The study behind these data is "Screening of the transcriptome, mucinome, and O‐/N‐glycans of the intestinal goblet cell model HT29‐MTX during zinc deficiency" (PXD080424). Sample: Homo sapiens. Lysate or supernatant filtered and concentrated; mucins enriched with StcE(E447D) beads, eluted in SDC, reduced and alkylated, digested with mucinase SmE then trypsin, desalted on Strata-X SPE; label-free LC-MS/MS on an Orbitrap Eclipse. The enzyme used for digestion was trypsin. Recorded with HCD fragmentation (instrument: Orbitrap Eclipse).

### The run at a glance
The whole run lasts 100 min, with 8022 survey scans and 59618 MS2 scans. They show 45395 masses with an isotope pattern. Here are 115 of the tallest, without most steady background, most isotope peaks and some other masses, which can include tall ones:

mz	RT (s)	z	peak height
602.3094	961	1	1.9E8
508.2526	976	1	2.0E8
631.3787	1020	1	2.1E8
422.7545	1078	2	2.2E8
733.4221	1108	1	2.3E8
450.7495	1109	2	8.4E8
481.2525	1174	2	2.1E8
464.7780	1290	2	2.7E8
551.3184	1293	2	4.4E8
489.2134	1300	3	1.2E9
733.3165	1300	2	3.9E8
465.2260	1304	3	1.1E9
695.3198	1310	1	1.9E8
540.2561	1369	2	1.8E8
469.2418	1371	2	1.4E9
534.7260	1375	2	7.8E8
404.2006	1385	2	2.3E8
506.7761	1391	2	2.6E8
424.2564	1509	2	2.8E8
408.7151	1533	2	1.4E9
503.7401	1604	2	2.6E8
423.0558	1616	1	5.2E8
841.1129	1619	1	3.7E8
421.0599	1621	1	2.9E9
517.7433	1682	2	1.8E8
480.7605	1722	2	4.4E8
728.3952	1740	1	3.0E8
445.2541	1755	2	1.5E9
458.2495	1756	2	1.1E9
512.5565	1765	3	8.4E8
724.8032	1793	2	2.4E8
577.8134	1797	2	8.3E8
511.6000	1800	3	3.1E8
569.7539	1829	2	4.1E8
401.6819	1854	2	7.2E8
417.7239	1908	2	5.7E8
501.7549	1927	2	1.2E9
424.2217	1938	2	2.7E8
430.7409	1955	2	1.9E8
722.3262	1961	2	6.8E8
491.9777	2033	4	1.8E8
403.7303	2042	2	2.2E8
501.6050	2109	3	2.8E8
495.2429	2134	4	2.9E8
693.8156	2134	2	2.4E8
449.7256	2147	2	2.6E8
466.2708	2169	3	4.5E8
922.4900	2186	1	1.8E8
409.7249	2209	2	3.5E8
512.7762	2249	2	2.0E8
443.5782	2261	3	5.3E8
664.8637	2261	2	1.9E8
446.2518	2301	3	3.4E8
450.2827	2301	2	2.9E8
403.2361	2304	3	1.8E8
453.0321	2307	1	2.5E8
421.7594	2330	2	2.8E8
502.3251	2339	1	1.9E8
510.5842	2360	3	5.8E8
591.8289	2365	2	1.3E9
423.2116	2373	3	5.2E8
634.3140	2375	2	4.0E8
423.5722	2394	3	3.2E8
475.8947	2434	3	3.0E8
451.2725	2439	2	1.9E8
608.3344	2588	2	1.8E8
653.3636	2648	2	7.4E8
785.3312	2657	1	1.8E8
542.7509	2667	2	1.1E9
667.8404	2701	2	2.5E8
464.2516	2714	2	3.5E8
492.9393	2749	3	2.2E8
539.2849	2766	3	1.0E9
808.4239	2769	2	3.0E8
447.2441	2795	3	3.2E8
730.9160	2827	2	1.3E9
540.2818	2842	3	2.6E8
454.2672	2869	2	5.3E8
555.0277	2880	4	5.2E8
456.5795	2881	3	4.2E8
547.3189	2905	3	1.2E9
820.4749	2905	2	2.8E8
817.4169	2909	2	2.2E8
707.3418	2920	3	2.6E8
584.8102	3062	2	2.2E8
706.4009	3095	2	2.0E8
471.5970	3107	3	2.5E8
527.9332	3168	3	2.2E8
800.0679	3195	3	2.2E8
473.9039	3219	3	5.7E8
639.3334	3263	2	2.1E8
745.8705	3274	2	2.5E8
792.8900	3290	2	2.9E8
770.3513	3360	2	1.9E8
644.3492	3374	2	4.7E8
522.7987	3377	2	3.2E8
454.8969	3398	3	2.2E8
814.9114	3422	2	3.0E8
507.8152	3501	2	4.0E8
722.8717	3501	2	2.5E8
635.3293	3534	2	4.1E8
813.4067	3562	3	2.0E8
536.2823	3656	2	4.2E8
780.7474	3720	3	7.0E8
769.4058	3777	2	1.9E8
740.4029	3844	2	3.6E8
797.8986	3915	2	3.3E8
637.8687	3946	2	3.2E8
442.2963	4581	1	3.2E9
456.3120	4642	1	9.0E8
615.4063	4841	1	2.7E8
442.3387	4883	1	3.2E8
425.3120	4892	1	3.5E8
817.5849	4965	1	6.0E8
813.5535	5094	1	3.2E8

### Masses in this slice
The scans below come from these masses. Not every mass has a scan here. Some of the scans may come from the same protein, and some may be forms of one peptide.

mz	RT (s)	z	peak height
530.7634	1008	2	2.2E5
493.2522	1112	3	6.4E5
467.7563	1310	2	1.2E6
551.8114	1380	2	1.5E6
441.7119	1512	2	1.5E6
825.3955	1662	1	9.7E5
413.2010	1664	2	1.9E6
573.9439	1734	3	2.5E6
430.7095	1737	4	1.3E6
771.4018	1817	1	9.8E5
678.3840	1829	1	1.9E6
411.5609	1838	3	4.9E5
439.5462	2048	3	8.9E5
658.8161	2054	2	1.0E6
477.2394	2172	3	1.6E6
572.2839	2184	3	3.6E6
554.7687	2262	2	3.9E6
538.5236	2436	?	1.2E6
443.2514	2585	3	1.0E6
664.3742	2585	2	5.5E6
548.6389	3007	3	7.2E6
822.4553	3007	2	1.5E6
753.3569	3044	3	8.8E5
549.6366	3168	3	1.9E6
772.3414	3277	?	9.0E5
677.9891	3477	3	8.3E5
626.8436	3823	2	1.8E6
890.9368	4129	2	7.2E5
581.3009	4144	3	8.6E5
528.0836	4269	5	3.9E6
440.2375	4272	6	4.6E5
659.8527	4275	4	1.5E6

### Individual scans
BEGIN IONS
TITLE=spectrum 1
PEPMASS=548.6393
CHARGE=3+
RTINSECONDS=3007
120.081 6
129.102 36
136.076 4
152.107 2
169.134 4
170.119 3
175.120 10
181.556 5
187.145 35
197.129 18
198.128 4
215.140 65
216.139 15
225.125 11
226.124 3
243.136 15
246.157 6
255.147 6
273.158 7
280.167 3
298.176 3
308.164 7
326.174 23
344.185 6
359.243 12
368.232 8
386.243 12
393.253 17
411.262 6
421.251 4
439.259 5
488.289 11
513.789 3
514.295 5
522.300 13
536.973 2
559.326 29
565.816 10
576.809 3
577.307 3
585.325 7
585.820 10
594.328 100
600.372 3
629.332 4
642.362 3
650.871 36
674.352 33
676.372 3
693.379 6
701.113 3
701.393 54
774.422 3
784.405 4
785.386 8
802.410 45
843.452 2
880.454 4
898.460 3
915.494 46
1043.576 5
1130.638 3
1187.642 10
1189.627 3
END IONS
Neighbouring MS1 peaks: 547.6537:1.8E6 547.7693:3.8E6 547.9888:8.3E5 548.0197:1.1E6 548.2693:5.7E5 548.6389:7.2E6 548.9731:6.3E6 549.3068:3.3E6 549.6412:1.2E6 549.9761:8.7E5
Fragment assignments:
| m/z | ion |
|---|---|
| 175.120 | y1 |
| 246.157 | y2 |
| 359.243 | y3 |
| 488.289 | y4 |
| 559.326 | y5 |
| 280.167 | y5++ |
| 674.352 | y6 |
| 802.410 | y7 |
| 915.494 | y8 |
| 522.300 | y9++ |
| 1130.638 | y10 |
| 565.816 | y10++ |
| 1187.642 | y11 |
| 594.328 | y11++ |
| 650.871 | y12++ |
| 701.393 | y13++ |
| 243.136 | b2 |
| 344.185 | b3 |
| 514.295 | b5 |
| 784.405 | y7-H2O |
| 785.386 | y7-NH3 |
| 898.460 | y8-NH3 |
| 513.789 | y9-NH3++ |
| 585.325 | y11-H2O++ |
| 585.820 | y11-NH3++ |
| 642.362 | y12-NH3++ |
| 225.125 | b2-H2O |
| 326.174 | b3-H2O |
| 439.259 | b4-H2O |
| 215.140 | a2 |
| 255.147 | GSK-H2O internal |
| 273.158 | GSK internal |
| 386.243 | IGSK internal |
Top hit: ELTIGSKLQDAEIAR
How sure: 99%

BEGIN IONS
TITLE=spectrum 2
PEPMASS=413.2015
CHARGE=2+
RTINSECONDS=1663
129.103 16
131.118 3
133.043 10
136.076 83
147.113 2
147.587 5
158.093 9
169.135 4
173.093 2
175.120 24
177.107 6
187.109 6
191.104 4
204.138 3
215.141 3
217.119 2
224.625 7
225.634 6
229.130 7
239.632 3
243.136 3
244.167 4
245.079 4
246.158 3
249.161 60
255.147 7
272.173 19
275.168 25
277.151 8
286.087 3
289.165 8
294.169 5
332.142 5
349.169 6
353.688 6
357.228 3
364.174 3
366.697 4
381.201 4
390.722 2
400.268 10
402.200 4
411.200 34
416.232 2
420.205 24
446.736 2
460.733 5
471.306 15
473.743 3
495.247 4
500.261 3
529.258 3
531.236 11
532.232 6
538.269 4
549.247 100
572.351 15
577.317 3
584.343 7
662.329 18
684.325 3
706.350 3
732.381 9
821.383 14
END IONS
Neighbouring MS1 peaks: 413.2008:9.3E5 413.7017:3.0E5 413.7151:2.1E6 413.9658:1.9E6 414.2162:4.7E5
Fragment assignments:
| m/z | ion |
|---|---|
| 175.120 | y1 |
| 246.158 | y2 |
| 349.169 | y3 |
| 420.205 | y4 |
| 549.247 | y5 |
| 662.329 | y6 |
| 277.151 | b2 |
| 158.093 | y1-NH3 |
| 229.130 | y2-NH3 |
| 332.142 | y3-NH3 |
| 531.236 | y5-H2O |
| 249.161 | a2 |
| 215.141 | IE-CO internal |
| 243.136 | IE internal |
| 136.076 | Y immonium |
Top hit: YIEACAR
How sure: 99%

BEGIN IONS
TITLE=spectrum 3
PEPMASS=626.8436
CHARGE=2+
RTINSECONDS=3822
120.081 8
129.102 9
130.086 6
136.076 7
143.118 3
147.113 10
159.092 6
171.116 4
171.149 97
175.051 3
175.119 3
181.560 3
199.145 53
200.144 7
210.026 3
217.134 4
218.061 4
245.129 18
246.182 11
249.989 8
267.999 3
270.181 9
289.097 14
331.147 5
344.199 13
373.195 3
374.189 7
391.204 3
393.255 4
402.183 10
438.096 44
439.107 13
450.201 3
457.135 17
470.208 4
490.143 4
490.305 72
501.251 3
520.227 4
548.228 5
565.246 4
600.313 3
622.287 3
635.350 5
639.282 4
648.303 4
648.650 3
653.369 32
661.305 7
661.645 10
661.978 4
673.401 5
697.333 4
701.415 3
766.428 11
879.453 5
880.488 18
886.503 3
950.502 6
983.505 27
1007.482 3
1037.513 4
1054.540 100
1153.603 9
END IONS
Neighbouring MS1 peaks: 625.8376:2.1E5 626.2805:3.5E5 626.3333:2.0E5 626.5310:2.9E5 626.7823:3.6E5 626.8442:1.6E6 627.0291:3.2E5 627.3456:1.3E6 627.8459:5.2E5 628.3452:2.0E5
Fragment assignments:
| m/z | ion |
|---|---|
| 147.113 | y1 |
| 246.182 | y2 |
| 393.255 | y3 |
| 490.305 | y4 |
| 653.369 | y5 |
| 880.488 | y7 |
| 983.505 | y8 |
| 1054.540 | y9 |
| 1153.603 | y10 |
| 199.145 | b2 |
| 270.181 | b3 |
| 373.195 | b4 |
| 600.313 | b6 |
| 129.102 | y1-H2O |
| 130.086 | y1-NH3 |
| 1037.513 | y9-NH3 |
| 470.208 | b5-NH3 |
| 171.149 | a2 |
| 217.134 | PF-CO internal |
| 218.061 | CN internal |
| 245.129 | PF internal |
| 289.097 | ACN internal |
| 331.147 | CNL internal |
| 344.199 | PFV internal |
| 402.183 | ACNL internal |
| 120.081 | F immonium |
| 136.076 | Y immonium |
Top hit: VVACNLYPFVK
How sure: 99%

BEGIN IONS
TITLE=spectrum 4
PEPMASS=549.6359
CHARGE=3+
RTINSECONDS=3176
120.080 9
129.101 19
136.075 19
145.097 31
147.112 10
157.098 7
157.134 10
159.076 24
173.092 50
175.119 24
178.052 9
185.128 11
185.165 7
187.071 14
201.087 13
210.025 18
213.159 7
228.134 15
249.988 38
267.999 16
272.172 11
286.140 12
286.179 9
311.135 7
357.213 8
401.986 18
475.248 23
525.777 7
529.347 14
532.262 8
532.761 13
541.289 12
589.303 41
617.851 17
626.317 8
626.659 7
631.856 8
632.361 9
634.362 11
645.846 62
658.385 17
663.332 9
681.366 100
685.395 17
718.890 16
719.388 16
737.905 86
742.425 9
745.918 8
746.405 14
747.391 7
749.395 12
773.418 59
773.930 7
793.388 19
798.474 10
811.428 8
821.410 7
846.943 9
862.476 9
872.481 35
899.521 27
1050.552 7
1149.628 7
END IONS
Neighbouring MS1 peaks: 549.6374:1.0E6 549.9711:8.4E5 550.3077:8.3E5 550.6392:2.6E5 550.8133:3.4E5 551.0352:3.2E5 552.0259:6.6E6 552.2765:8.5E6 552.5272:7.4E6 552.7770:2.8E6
Fragment assignments:
| m/z | ion |
|---|---|
| 175.119 | y1 |
| 793.388 | y7 |
| 475.248 | y8++ |
| 532.761 | y9++ |
| 589.303 | y10++ |
| 645.846 | y11++ |
| 681.366 | y12++ |
| 737.905 | y13++ |
| 773.418 | y14++ |
| 173.092 | b2 |
| 286.179 | b3 |
| 357.213 | b4 |
| 1149.628 | b11-H2O |
| 145.097 | a2 |
| 157.134 | AL-CO internal |
| 185.128 | AL internal |
| 136.075 | Y immonium |
Top hit: TALALLDRPSEYAAR
How sure: 99%

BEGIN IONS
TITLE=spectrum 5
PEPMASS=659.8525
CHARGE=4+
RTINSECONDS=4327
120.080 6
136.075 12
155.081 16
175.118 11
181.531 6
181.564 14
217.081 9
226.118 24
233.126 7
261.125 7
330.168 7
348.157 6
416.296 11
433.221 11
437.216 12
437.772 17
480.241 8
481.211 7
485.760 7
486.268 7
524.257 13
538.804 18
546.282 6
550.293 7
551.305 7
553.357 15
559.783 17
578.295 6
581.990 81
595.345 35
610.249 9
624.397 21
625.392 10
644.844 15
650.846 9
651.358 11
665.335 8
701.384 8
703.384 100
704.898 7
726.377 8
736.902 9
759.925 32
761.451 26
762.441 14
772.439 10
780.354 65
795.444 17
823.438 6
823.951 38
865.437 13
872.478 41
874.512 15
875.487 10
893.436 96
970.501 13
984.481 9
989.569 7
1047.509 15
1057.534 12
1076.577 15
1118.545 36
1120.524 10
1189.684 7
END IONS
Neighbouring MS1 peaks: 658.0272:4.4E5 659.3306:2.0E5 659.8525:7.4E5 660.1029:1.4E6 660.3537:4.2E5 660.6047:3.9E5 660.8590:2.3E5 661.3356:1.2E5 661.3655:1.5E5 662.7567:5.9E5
Fragment assignments:
| m/z | ion |
|---|---|
| 175.118 | y1 |
| 416.296 | y3 |
| 553.357 | y4 |
| 624.397 | y5 |
| 761.451 | y6 |
| 437.772 | y7++ |
| 989.569 | y8 |
| 1076.577 | y9 |
| 538.804 | y9++ |
| 1189.684 | y10 |
| 595.345 | y10++ |
| 703.384 | y12++ |
| 759.925 | y13++ |
| 795.444 | y14++ |
| 823.951 | y15++ |
| 872.478 | y16++ |
| 581.990 | y16+++ |
| 437.216 | b4 |
| 550.293 | b5 |
| 665.335 | b6 |
| 780.354 | b7 |
| 893.436 | b8 |
| 1047.509 | b10 |
| 524.257 | b10++ |
| 1118.545 | b11 |
| 559.783 | b11++ |
| 651.358 | y11-NH3++ |
| 865.437 | a8 |
| 155.081 | PG internal |
| 217.081 | SE internal |
| 226.118 | PGA internal |
| 330.168 | LSE internal |
Top hit: AVEHLDDLPGALSELSDLHAHKLR
How sure: 99%

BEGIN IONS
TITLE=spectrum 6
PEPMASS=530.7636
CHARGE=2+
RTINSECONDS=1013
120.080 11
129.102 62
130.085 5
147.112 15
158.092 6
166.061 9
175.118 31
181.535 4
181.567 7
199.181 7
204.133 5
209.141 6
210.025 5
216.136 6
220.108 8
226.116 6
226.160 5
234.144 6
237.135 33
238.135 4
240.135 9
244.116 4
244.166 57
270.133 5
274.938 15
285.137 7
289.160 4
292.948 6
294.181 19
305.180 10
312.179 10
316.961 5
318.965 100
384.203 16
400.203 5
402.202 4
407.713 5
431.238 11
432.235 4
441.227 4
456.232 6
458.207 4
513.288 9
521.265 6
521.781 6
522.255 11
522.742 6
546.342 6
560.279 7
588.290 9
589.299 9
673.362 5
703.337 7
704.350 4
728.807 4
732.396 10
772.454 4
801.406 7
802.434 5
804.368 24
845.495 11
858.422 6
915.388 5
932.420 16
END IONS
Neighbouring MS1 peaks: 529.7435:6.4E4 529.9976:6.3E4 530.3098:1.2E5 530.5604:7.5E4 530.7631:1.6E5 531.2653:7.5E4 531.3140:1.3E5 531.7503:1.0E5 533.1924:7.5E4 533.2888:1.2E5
Fragment assignments:
| m/z | ion |
|---|---|
| 175.118 | y1 |
| 312.179 | y2 |
| 441.227 | y3 |
| 588.290 | y4 |
| 804.368 | y6 |
| 932.420 | y7 |
| 158.092 | y1-NH3 |
| 915.388 | y7-NH3 |
| 458.207 | y7-NH3++ |
| 240.135 | b2-NH3 |
| 522.255 | precursor-NH3++ |
| 120.080 | F immonium |
Top hit: KQTDFEHR
How sure: 99%

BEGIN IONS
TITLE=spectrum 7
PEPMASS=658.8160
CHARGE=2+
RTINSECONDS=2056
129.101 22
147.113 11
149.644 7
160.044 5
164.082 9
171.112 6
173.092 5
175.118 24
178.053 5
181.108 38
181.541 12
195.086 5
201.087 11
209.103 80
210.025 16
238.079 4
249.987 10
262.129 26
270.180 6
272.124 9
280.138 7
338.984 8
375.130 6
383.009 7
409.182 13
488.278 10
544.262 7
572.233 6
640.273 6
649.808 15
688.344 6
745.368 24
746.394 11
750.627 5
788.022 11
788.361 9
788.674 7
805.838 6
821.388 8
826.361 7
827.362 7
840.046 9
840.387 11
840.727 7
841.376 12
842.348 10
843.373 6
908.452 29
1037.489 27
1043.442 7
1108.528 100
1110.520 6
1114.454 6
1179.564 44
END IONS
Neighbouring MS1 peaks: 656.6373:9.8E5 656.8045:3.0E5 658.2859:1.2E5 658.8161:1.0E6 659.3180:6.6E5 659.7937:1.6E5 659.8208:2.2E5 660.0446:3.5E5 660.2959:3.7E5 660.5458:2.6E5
Fragment assignments:
| m/z | ion |
|---|---|
| 175.118 | y1 |
| 488.278 | y4 |
| 908.452 | y8 |
| 1037.489 | y9 |
| 1108.528 | y10 |
| 1179.564 | y11 |
| 209.103 | b2 |
| 280.138 | b3 |
| 409.182 | b4 |
| 262.129 | b3-H2O |
| 181.108 | a2 |
| 649.808 | precursor-H2O++ |
| 173.092 | AE-CO internal |
| 201.087 | AE internal |
| 272.124 | AAE internal |
Top hit: HAAEYGAEALER
How sure: 99%

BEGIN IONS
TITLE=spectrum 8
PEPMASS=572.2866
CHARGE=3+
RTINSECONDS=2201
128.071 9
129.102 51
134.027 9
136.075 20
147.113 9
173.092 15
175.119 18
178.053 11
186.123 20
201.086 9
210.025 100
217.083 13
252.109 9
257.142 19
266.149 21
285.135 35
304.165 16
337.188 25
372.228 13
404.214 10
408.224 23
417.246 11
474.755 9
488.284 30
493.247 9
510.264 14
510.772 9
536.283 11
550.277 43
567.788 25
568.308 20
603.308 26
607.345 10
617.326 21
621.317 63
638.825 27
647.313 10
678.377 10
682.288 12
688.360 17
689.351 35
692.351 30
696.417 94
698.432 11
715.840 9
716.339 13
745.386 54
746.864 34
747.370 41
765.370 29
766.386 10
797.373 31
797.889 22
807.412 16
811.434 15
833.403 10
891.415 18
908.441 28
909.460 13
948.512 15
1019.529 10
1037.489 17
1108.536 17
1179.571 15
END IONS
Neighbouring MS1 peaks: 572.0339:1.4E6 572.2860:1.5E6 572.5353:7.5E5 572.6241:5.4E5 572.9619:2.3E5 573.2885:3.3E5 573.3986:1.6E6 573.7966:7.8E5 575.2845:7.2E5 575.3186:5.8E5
Relative to scan 7, the neutral mass is about 398.22 Da heavier. Recurring here: that scan's y1, y4, y8, y9, y10 and y11. Moved by the same mass: scan 7's b4 to 807.412 (b9 here).
Fragment assignments:
| m/z | ion |
|---|---|
| 175.119 | y1 |
| 304.165 | y2 |
| 417.246 | y3 |
| 488.284 | y4 |
| 617.326 | y5 |
| 688.360 | y6 |
| 745.386 | y7 |
| 908.441 | y8 |
| 1037.489 | y9 |
| 1108.536 | y10 |
| 1179.571 | y11 |
| 715.840 | y14++ |
| 765.370 | y15++ |
| 186.123 | b2 |
| 678.377 | b8 |
| 807.412 | b9 |
| 404.214 | b9++ |
| 891.415 | y8-NH3 |
| 252.109 | GGH internal |
| 136.075 | Y immonium |
| 716.339 | y14++ 13C |
Top hit: GKVGGHAAEYGAEALER
How sure: 90%

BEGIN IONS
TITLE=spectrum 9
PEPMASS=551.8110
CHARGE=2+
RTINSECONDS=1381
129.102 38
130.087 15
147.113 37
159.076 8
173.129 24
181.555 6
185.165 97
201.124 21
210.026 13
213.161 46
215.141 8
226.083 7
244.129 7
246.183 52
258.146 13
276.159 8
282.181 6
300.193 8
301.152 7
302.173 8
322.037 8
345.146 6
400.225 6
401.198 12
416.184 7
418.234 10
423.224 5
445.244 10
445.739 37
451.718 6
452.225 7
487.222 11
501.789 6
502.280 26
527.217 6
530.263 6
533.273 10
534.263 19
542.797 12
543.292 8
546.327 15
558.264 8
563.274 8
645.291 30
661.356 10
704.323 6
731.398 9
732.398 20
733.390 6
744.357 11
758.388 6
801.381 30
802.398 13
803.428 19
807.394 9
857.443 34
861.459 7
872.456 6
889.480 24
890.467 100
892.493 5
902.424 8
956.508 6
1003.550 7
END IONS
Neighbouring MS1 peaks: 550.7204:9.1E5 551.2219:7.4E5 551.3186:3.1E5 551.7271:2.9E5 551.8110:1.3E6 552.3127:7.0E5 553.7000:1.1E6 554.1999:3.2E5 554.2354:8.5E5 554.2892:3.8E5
Fragment assignments:
| m/z | ion |
|---|---|
| 147.113 | y1 |
| 246.183 | y2 |
| 418.234 | y4 |
| 546.327 | y5 |
| 661.356 | y6 |
| 732.398 | y7 |
| 803.428 | y8 |
| 890.467 | y9 |
| 445.739 | y9++ |
| 1003.550 | y10 |
| 502.280 | y10++ |
| 213.161 | b2 |
| 300.193 | b3 |
| 857.443 | b9 |
| 956.508 | b10 |
| 129.102 | y1-H2O |
| 130.087 | y1-NH3 |
| 400.225 | y4-H2O |
| 401.198 | y4-NH3 |
| 872.456 | y9-H2O |
| 282.181 | b3-H2O |
| 185.165 | a2 |
| 542.797 | precursor-H2O++ |
| 543.292 | precursor-NH3++ |
| 159.076 | SA internal |
| 173.129 | LS-CO internal |
| 201.124 | LS internal |
| 244.129 | DK internal |
| 301.152 | DKG internal |
| 345.146 | SAAD internal |
| 416.184 | DKGN(+0.98) internal |
Top hit: VLSAADKGN(+0.98)VK
How sure: 99%

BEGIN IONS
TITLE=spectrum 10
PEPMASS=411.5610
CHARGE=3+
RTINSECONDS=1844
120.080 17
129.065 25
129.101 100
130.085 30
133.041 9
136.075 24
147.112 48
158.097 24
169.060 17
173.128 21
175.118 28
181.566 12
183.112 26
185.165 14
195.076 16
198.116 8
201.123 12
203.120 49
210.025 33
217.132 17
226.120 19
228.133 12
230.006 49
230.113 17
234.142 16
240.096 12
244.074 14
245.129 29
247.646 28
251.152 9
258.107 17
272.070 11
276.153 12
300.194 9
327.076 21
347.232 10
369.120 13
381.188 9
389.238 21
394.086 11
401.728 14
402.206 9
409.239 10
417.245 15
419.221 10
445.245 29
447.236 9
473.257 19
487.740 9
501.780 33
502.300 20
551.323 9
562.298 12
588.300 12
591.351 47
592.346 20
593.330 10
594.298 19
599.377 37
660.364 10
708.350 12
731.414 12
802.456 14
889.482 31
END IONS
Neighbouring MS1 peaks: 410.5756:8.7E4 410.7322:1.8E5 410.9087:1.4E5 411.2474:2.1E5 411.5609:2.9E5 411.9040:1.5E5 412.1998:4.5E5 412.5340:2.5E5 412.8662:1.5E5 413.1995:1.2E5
Fragment assignments:
| m/z | ion |
|---|---|
| 147.112 | y1 |
| 417.245 | y4 |
| 660.364 | y6 |
| 731.414 | y7 |
| 802.456 | y8 |
| 401.728 | y8++ |
| 889.482 | y9 |
| 445.245 | y9++ |
| 501.780 | y10++ |
| 551.323 | y11++ |
| 130.085 | y1-NH3 |
| 203.120 | a2 |
| 300.194 | VLS internal |
Top hit: MVLSAADKGNVK
How sure: 99%

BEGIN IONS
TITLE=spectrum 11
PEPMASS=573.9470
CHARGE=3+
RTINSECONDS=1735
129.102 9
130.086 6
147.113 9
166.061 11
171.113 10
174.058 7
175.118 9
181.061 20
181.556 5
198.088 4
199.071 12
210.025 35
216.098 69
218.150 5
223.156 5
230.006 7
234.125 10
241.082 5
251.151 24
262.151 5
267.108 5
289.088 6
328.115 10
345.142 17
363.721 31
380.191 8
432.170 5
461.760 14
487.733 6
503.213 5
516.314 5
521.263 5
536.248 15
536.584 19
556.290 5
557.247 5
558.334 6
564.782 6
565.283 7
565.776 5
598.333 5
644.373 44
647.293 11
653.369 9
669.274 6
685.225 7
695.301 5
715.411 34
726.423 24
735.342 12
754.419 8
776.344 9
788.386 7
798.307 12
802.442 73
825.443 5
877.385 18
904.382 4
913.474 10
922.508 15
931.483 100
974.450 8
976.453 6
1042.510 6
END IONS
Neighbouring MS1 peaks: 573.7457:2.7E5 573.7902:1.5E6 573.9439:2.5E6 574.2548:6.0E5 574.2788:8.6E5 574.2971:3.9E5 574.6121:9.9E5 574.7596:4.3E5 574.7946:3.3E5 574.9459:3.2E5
Fragment assignments:
| m/z | ion |
|---|---|
| 147.113 | y1 |
| 218.150 | y2 |
| 516.314 | y5 |
| 653.369 | y6 |
| 754.419 | y7 |
| 825.443 | y8 |
| 922.508 | y9 |
| 461.760 | y9++ |
| 735.342 | y14++ |
| 536.248 | y15+++ |
| 251.151 | b2 |
| 380.191 | b3 |
| 669.274 | b6 |
| 798.307 | b7 |
| 695.301 | b13++ |
| 129.102 | y1-H2O |
| 130.086 | y1-NH3 |
| 223.156 | a2 |
| 536.584 | y15+++ 13C |
Top hit: IHEGCEEPATHNALAK
How sure: 90%

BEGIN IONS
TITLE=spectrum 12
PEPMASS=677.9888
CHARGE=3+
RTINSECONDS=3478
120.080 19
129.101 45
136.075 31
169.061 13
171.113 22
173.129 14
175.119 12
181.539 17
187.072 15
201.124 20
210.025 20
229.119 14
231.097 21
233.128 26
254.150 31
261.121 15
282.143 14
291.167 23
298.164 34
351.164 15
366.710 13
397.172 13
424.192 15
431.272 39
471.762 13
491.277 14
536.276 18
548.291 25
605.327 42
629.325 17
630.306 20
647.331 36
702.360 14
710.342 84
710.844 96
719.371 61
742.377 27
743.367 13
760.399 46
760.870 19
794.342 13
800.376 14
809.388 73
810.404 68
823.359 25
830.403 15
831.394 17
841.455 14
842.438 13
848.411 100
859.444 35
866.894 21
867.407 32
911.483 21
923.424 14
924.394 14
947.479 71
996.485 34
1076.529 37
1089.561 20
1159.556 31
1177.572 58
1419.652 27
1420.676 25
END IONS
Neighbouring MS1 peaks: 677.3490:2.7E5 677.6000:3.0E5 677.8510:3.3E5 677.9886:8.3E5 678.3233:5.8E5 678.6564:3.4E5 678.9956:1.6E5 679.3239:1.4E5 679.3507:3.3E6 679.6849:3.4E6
Fragment assignments:
| m/z | ion |
|---|---|
| 431.272 | y3 |
| 810.404 | y6 |
| 996.485 | y7 |
| 1159.556 | y8 |
| 1419.652 | y10 |
| 760.870 | y11++ |
| 809.388 | y12++ |
| 866.894 | y13++ |
| 187.072 | b2 |
| 710.342 | b7 |
| 129.101 | y1-H2O |
| 629.325 | y5-H2O |
| 800.376 | y12-H2O++ |
| 169.061 | b2-H2O |
| 282.143 | b3-H2O |
| 397.172 | b4-H2O |
| 136.075 | Y immonium |
Top hit: EGIDPTPYYWYTDQRK
How sure: 99%

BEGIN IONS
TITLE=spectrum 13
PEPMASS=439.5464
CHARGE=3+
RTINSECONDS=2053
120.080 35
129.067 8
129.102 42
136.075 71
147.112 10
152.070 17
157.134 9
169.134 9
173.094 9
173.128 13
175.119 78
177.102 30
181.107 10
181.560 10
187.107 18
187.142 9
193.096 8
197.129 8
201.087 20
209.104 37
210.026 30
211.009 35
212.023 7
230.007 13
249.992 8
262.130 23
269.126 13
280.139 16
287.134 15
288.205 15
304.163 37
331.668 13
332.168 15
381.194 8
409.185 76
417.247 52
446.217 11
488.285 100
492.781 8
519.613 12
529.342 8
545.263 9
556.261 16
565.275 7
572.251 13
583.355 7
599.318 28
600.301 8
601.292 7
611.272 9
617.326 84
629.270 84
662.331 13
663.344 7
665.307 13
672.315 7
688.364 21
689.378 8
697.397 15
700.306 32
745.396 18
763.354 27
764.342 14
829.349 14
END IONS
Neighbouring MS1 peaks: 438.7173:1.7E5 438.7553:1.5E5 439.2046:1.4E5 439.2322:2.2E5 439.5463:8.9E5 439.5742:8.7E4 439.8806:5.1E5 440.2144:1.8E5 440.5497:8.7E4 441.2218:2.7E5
The same neutral mass as scan 7, in a different charge state and at about the same time. The peaks in common include that scan's b2, b3, b4, y1 and y4.
Fragment assignments:
| m/z | ion |
|---|---|
| 175.119 | y1 |
| 304.163 | y2 |
| 417.247 | y3 |
| 488.285 | y4 |
| 617.326 | y5 |
| 688.364 | y6 |
| 209.104 | b2 |
| 280.139 | b3 |
| 409.185 | b4 |
| 572.251 | b5 |
| 629.270 | b6 |
| 700.306 | b7 |
| 829.349 | b8 |
| 287.134 | y2-NH3 |
| 599.318 | y5-H2O |
| 600.301 | y5-NH3 |
| 446.217 | y8-NH3++ |
| 262.130 | b3-H2O |
| 181.107 | a2 |
| 672.315 | a7 |
| 129.067 | GA internal |
| 173.094 | AE-CO internal |
| 201.087 | AE internal |
| 136.075 | Y immonium |
Top hit: HAAEYGAEALER
How sure: 99%

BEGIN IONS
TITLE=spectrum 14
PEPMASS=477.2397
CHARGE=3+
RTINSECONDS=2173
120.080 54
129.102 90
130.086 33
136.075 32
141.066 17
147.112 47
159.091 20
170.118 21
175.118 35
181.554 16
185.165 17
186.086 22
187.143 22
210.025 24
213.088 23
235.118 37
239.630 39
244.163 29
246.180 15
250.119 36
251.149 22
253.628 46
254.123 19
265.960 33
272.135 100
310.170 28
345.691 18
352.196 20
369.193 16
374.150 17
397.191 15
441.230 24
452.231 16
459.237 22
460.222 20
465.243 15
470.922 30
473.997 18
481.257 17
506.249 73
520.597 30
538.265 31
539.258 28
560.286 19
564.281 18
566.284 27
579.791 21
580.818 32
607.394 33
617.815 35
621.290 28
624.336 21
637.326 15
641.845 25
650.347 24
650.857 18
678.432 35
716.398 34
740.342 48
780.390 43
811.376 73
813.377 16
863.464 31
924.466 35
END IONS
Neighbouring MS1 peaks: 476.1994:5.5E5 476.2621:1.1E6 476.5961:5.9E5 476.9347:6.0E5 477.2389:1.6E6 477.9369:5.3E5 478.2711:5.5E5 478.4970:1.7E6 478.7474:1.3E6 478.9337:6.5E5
Fragment assignments:
| m/z | ion |
|---|---|
| 175.118 | y1 |
| 538.265 | y4 |
| 637.326 | y5 |
| 740.342 | y6 |
| 811.376 | y7 |
| 924.466 | y8 |
| 579.791 | y10++ |
| 272.135 | b2 |
| 369.193 | b3 |
| 506.249 | b4 |
| 253.628 | b4++ |
| 310.170 | b5++ |
| 345.691 | b6++ |
| 397.191 | b7++ |
| 254.123 | b2-H2O |
| 136.075 | Y immonium |
Top hit: RDPHLACVAYER
How sure: 99%

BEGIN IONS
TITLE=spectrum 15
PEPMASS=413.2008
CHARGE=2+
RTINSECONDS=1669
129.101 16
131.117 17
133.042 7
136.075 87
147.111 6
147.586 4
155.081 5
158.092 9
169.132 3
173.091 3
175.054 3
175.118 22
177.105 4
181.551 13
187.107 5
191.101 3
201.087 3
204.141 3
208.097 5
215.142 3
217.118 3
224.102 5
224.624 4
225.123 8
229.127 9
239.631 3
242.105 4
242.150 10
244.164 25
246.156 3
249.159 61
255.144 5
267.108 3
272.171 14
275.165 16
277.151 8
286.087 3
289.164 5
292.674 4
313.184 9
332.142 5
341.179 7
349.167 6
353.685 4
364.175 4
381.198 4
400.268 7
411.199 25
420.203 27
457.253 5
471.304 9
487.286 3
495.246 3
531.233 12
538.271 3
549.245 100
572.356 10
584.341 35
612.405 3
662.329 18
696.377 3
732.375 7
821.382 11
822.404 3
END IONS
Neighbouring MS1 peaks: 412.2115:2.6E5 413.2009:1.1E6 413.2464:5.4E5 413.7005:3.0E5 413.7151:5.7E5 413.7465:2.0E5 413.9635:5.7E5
The same precursor as scan 2 and at about the same time. Shared peaks include scan 2's b2, y1, y2, y3, y4, y5 and y6.
Fragment assignments:
| m/z | ion |
|---|---|
| 175.118 | y1 |
| 246.156 | y2 |
| 349.167 | y3 |
| 420.203 | y4 |
| 549.245 | y5 |
| 662.329 | y6 |
| 277.151 | b2 |
| 158.092 | y1-NH3 |
| 229.127 | y2-NH3 |
| 332.142 | y3-NH3 |
| 531.233 | y5-H2O |
| 249.159 | a2 |
| 173.091 | EA-CO internal |
| 175.054 | AC internal |
| 201.087 | EA internal |
| 136.075 | Y immonium |
Top hit: YIEACAR
How sure: 99%

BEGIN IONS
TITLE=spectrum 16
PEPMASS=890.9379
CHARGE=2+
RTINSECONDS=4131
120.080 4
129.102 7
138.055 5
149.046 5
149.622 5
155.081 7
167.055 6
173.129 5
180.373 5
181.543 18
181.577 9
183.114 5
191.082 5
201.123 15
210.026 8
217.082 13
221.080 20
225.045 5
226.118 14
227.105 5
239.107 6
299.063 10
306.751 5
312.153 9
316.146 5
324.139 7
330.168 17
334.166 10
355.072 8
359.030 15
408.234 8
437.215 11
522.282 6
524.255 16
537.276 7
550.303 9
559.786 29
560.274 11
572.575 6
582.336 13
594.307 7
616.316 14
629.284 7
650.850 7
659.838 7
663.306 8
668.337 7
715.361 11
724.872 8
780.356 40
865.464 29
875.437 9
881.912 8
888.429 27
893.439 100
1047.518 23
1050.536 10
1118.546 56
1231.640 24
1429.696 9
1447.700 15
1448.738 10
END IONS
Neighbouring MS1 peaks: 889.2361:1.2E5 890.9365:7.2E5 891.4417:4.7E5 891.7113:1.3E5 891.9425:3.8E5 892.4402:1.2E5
Compared with scan 5, this peptide measures about 855.52 Da lighter. Recurring here: that scan's b4, b5, b7, b8, b10, b10++, b11 and b11++. Shifted by that mass: scan 5's y10 to 334.166 (y3 here).
Fragment assignments:
| m/z | ion |
|---|---|
| 221.080 | y2 |
| 334.166 | y3 |
| 888.429 | y9 |
| 437.215 | b4 |
| 550.303 | b5 |
| 780.356 | b7 |
| 893.439 | b8 |
| 1047.518 | b10 |
| 524.255 | b10++ |
| 1118.546 | b11 |
| 559.786 | b11++ |
| 1231.640 | b12 |
| 616.316 | b12++ |
| 659.838 | b13++ |
| 1447.700 | b14 |
| 316.146 | y3-H2O |
| 875.437 | b8-H2O |
| 1429.696 | b14-H2O |
| 715.361 | b14-H2O++ |
| 881.912 | precursor-H2O++ |
| 155.081 | PG internal |
| 173.129 | LS-CO internal |
| 183.114 | LS-H2O internal |
| 201.123 | LS internal |
| 217.082 | SE internal |
| 226.118 | PGA internal |
| 330.168 | LSE internal |
Top hit: AVEHLDDLPGALSELSD
How sure: 99%

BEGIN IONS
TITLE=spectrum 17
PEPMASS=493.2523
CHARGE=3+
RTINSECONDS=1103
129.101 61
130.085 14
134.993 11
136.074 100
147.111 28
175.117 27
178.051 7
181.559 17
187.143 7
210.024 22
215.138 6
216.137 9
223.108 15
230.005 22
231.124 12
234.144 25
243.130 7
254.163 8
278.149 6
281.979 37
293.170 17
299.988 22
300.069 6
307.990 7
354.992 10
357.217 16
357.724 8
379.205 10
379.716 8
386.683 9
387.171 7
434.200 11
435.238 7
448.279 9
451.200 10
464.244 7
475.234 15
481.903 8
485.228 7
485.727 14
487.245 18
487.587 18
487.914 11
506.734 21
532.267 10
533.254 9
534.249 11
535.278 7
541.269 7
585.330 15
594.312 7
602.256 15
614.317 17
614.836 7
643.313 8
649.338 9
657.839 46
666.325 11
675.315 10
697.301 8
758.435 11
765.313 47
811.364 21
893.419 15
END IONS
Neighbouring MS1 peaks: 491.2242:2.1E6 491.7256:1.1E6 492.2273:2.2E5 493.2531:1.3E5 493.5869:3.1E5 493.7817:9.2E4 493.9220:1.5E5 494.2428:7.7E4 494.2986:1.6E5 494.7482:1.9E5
Fragment assignments:
| m/z | ion |
|---|---|
| 147.111 | y1 |
| 234.144 | y2 |
| 448.279 | y4 |
| 585.330 | y5 |
| 293.170 | y5++ |
| 357.217 | y6++ |
| 614.317 | y11++ |
| 657.839 | y12++ |
| 765.313 | b7 |
| 893.419 | b8 |
| 666.325 | b12++ |
| 129.101 | y1-H2O |
| 130.085 | y1-NH3 |
| 216.137 | y2-H2O |
| 649.338 | y12-NH3++ |
| 506.734 | b9-H2O++ |
| 223.108 | a2 |
| 487.245 | precursor-H2O+++ |
| 187.143 | TL-CO internal |
| 215.138 | TL internal |
| 136.074 | Y immonium |
Top hit: YSGREGDKHTLSK
How sure: 99%

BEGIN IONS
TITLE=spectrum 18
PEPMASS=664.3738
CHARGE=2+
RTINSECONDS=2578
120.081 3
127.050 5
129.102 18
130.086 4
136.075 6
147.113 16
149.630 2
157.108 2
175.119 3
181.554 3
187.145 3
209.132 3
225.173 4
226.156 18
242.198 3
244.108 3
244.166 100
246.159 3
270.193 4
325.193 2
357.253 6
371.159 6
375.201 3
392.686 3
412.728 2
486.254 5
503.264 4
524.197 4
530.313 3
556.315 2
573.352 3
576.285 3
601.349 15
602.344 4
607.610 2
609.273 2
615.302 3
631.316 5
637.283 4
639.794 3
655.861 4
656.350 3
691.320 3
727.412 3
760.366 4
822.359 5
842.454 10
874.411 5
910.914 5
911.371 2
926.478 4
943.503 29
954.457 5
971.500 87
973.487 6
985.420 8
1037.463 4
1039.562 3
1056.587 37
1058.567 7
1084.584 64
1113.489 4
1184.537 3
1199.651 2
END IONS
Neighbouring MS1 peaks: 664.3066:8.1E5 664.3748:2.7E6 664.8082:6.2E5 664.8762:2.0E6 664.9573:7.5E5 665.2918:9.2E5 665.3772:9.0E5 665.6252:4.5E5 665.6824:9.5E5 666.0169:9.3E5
Fragment assignments:
| m/z | ion |
|---|---|
| 147.113 | y1 |
| 244.166 | y2 |
| 357.253 | y3 |
| 727.412 | y7 |
| 1058.567 | y10 |
| 270.193 | b2 |
| 530.313 | b4 |
| 601.349 | b5 |
| 842.454 | b8 |
| 971.500 | b9 |
| 486.254 | b9++ |
| 1084.584 | b10 |
| 129.102 | y1-H2O |
| 130.086 | y1-NH3 |
| 226.156 | y2-H2O |
| 943.503 | y9-H2O |
| 412.728 | b8-H2O++ |
| 954.457 | b9-NH3 |
| 242.198 | a2 |
| 573.352 | a5 |
| 1056.587 | a10 |
| 655.861 | precursor-NH3++ |
| 371.159 | PSGE internal |
| 136.075 | Y immonium |
Top hit: RIPYAPSGEIPK
How sure: 99%

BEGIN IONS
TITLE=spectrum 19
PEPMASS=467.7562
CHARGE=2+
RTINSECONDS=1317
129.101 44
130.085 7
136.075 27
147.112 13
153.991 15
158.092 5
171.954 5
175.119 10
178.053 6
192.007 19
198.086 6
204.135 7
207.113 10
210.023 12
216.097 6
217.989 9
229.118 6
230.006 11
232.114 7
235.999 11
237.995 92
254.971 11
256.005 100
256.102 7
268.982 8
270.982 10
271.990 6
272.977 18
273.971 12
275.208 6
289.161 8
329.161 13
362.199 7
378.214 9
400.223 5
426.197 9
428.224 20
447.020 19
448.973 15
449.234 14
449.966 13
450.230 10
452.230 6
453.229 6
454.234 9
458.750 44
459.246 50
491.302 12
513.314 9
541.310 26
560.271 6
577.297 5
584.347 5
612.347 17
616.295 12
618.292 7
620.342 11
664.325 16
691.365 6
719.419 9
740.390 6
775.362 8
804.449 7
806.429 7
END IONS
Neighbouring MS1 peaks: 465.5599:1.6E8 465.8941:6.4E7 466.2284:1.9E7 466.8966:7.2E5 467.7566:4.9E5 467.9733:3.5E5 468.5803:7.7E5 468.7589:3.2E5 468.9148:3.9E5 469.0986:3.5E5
Fragment assignments:
| m/z | ion |
|---|---|
| 147.112 | y1 |
| 275.208 | y2 |
| 378.214 | y3 |
| 491.302 | y4 |
| 620.342 | y5 |
| 719.419 | y6 |
| 806.429 | y7 |
| 216.097 | b2 |
| 129.101 | y1-H2O |
| 130.085 | y1-NH3 |
| 198.086 | b2-H2O |
| 426.197 | b4-H2O |
| 458.750 | precursor-H2O++ |
| 459.246 | precursor-NH3++ |
Top hit: QSVELCKK
How sure: 95%

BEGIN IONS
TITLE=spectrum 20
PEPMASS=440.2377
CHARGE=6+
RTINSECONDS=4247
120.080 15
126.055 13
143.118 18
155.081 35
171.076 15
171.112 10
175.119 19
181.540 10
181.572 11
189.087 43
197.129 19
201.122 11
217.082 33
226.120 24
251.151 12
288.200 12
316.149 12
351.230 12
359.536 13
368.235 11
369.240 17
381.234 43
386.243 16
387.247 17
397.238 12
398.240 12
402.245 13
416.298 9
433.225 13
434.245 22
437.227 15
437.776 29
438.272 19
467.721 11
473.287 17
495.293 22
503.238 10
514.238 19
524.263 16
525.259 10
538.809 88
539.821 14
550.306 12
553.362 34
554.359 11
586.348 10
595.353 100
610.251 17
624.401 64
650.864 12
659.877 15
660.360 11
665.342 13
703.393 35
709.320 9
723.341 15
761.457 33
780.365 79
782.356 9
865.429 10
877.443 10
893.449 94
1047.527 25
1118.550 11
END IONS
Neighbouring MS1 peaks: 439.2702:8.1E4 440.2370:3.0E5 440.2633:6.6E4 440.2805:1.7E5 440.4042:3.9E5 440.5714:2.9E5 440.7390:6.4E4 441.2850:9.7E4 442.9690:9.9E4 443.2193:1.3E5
Same neutral mass as scan 5, at another charge. Shared peaks include scan 5's y3, y4, y5, y6, y7++, y9++, y10++ and y12++.
Fragment assignments:
| m/z | ion |
|---|---|
| 175.119 | y1 |
| 288.200 | y2 |
| 416.298 | y3 |
| 553.362 | y4 |
| 624.401 | y5 |
| 761.457 | y6 |
| 381.234 | y6++ |
| 437.776 | y7++ |
| 495.293 | y8++ |
| 538.809 | y9++ |
| 359.536 | y9+++ |
| 595.353 | y10++ |
| 397.238 | y10+++ |
| 659.877 | y11++ |
| 703.393 | y12++ |
| 171.112 | b2 |
| 550.306 | b5 |
| 665.342 | b6 |
| 780.365 | b7 |
| 893.449 | b8 |
| 1047.527 | b10 |
| 524.263 | b10++ |
| 1118.550 | b11 |
| 586.348 | y10-H2O++ |
| 650.864 | y11-H2O++ |
| 143.118 | a2 |
| 437.227 | precursor-H2O^6 |
| 155.081 | PG internal |
| 189.087 | SE-CO internal |
| 217.082 | SE internal |
| 226.120 | PGA internal |
| 251.151 | HL internal |
Top hit: AVEHLDDLPGALSELSDLHAHKLR
How sure: 99%

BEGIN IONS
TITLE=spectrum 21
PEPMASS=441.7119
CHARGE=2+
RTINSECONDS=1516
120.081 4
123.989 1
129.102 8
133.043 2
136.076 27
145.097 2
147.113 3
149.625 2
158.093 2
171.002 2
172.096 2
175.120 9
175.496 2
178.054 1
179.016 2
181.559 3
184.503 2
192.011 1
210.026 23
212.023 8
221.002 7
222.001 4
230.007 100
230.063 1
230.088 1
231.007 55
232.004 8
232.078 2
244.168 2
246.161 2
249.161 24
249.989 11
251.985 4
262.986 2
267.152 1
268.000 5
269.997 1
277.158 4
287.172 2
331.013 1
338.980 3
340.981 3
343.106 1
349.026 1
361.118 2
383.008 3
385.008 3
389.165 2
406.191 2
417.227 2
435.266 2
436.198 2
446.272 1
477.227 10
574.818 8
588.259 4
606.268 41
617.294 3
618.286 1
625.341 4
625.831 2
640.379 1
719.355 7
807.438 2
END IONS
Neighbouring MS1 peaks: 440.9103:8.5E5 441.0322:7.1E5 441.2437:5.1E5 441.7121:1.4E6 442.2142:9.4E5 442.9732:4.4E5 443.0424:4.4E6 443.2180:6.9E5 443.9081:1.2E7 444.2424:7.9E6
Against scan 2, the neutral mass is about 57.02 Da heavier. Recurring here: scan 2's b2, y1 and y2. Shifted by that mass: scan 2's y5 to 606.268, y6 to 719.355.
Fragment assignments:
| m/z | ion |
|---|---|
| 175.120 | y1 |
| 246.161 | y2 |
| 606.268 | y5 |
| 719.355 | y6 |
| 277.158 | b2 |
| 406.191 | b3 |
| 477.227 | b4 |
| 158.093 | y1-NH3 |
| 389.165 | y3-NH3 |
| 588.259 | y5-H2O |
| 249.161 | a2 |
| 343.106 | EAC(+57.02)-H2O internal |
| 361.118 | EAC(+57.02) internal |
| 133.043 | C(cam) immonium |
| 136.076 | Y immonium |
Top hit: YIEAC(+57.02)AR
How sure: 99%

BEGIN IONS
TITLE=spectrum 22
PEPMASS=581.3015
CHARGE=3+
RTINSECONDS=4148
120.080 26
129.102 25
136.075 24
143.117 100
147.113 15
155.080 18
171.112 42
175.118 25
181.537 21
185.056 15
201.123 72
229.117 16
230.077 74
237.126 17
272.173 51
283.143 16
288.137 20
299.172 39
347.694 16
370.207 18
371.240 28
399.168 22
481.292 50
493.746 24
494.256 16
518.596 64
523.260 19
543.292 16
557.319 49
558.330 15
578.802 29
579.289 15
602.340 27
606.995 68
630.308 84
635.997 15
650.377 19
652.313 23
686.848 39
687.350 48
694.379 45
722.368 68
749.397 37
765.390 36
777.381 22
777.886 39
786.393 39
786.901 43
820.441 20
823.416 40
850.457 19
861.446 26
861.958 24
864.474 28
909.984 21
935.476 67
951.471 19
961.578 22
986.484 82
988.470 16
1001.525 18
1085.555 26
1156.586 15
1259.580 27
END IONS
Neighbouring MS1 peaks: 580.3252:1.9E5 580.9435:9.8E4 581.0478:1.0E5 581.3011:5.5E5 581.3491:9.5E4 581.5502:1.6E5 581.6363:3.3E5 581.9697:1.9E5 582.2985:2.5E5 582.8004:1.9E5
Fragment assignments:
| m/z | ion |
|---|---|
| 175.118 | y1 |
| 272.173 | y2 |
| 371.240 | y3 |
| 557.319 | y4 |
| 694.379 | y5 |
| 347.694 | y5++ |
| 823.416 | y6 |
| 986.484 | y7 |
| 493.746 | y7++ |
| 1085.555 | y8 |
| 1156.586 | y9 |
| 578.802 | y9++ |
| 1259.580 | y10 |
| 630.308 | y10++ |
| 686.848 | y11++ |
| 722.368 | y12++ |
| 786.393 | y13++ |
| 171.112 | b2 |
| 299.172 | b3 |
| 370.207 | b4 |
| 777.381 | y13-H2O++ |
| 777.886 | y13-NH3++ |
| 143.117 | a2 |
| 288.137 | ALC internal |
| 136.075 | Y immonium |
| 687.350 | y11++ 13C |
| 786.901 | y13++ 13C |
Top hit: AVQALCAVYEHWVPR
How sure: 99%

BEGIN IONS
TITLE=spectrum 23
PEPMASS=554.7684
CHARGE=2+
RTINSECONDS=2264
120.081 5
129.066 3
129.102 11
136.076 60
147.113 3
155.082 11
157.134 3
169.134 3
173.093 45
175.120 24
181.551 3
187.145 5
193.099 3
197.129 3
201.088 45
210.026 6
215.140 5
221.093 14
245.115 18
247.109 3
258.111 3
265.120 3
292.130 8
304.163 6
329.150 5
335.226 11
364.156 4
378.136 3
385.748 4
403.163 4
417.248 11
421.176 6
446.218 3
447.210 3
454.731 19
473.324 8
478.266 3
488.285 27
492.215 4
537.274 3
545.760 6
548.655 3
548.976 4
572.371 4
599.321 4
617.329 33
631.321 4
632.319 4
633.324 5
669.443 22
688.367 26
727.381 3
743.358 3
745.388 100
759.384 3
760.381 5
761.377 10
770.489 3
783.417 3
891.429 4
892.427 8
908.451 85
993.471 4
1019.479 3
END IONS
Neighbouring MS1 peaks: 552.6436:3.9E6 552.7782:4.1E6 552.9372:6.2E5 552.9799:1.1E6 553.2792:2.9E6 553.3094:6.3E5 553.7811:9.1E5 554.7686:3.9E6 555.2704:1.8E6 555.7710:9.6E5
Compared with scan 13, this peptide measures about 208.10 Da lighter. The peaks in common include that scan's y1, y2, y3, y4, y5 and y6. Shifted by that mass: scan 13's b4 to 201.088 (b2 here), b5 to 364.156 (b3 here), b6 to 421.176 (b4 here), b7 to 492.215 (b5 here).
Fragment assignments:
| m/z | ion |
|---|---|
| 175.120 | y1 |
| 304.163 | y2 |
| 417.248 | y3 |
| 488.285 | y4 |
| 617.329 | y5 |
| 688.367 | y6 |
| 745.388 | y7 |
| 908.451 | y8 |
| 454.731 | y8++ |
| 201.088 | b2 |
| 364.156 | b3 |
| 421.176 | b4 |
| 492.215 | b5 |
| 599.321 | y5-H2O |
| 727.381 | y7-H2O |
| 891.429 | y8-NH3 |
| 446.218 | y8-NH3++ |
| 1019.479 | y9-H2O |
| 403.163 | b4-H2O |
| 173.093 | a2 |
| 545.760 | precursor-H2O++ |
| 129.066 | GA internal |
| 193.099 | YG-CO internal |
| 221.093 | YG internal |
| 258.111 | GAE internal |
| 292.130 | YGA internal |
| 329.150 | GAEA internal |
| 136.076 | Y immonium |
Top hit: AEYGAEALER
How sure: 99%

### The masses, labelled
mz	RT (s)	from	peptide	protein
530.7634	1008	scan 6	KQTDFEHR	PFKP
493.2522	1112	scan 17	YSGREGDKHTLSK	S100A6
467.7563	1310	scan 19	QSVELCKK	CLTC (or a close relative)
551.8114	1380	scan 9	VLSAADKGN(+0.98)VK	HBA of Bos taurus (or a close relative), a contaminant
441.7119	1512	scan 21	YIEAC(+57.02)AR	UGDH
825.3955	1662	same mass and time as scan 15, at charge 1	YIEACAR	UGDH
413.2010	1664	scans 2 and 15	YIEACAR	UGDH
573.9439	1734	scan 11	IHEGCEEPATHNALAK	CLTC
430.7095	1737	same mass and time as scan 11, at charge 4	IHEGCEEPATHNALAK	CLTC
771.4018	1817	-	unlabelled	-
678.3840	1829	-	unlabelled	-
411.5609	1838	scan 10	MVLSAADKGNVK	HBA of Bos taurus (or a close relative), a contaminant
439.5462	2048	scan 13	HAAEYGAEALER	HBA of Bos taurus (or a close relative), a contaminant
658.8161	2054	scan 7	HAAEYGAEALER	HBA of Bos taurus (or a close relative), a contaminant
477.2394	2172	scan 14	RDPHLACVAYER	CLTC (or a close relative)
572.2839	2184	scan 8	GKVGGHAAEYGAEALER	HBA of Bos taurus (or a close relative), a contaminant
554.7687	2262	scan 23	AEYGAEALER	HBA of Bos taurus (or a close relative), a contaminant
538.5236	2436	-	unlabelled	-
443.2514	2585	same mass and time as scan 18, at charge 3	RIPYAPSGEIPK	UGDH
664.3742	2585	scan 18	RIPYAPSGEIPK	UGDH
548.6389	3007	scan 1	ELTIGSKLQDAEIAR	S100A6
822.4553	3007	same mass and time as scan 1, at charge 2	ELTIGSKLQDAEIAR	S100A6
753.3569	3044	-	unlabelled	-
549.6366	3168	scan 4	TALALLDRPSEYAAR	ANXA13
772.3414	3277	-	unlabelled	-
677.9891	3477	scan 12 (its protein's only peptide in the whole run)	EGIDPTPYYWYTDQRK	NARS1 (rests on one peptide)
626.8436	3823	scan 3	VVACNLYPFVK	ATIC
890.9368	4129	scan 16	AVEHLDDLPGALSELSD	HBA of Bos taurus (or a close relative), a contaminant
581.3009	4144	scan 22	AVQALCAVYEHWVPR	UGDH
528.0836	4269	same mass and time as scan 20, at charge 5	AVEHLDDLPGALSELSDLHAHKLR	HBA of Bos taurus (or a close relative), a contaminant
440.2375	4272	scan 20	AVEHLDDLPGALSELSDLHAHKLR	HBA of Bos taurus (or a close relative), a contaminant
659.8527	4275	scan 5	AVEHLDDLPGALSELSDLHAHKLR	HBA of Bos taurus (or a close relative), a contaminant

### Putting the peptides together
- Scans 1 and 17: 2 peptides of Protein S100-A6 (S100A6, P06703). These scans cover residues 19-31 and 41-55 of its 90 residues.
- Scans 2, 15, 18, 21 and 22: 3 peptides of UDP-glucose 6-dehydrogenase (UGDH, O60701). These scans cover residues 108-114, 191-205 and 470-481 of its 494 residues.
- Scans 5, 7, 8, 9, 10, 13, 16, 20 and 23: 7 peptides of Hemoglobin subunit alpha (HBA, P01966, Bos taurus), a common contaminant. These scans cover residues 1-12, 16-32 and 70-93 of its 142 residues.
- Scans 11, 14 and 19: 3 peptides of Clathrin heavy chain 1 (CLTC, Q00610). These scans cover residues 866-881, 912-923 and 1523-1530 of its 1675 residues. 2 of the peptides could also come from a close relative.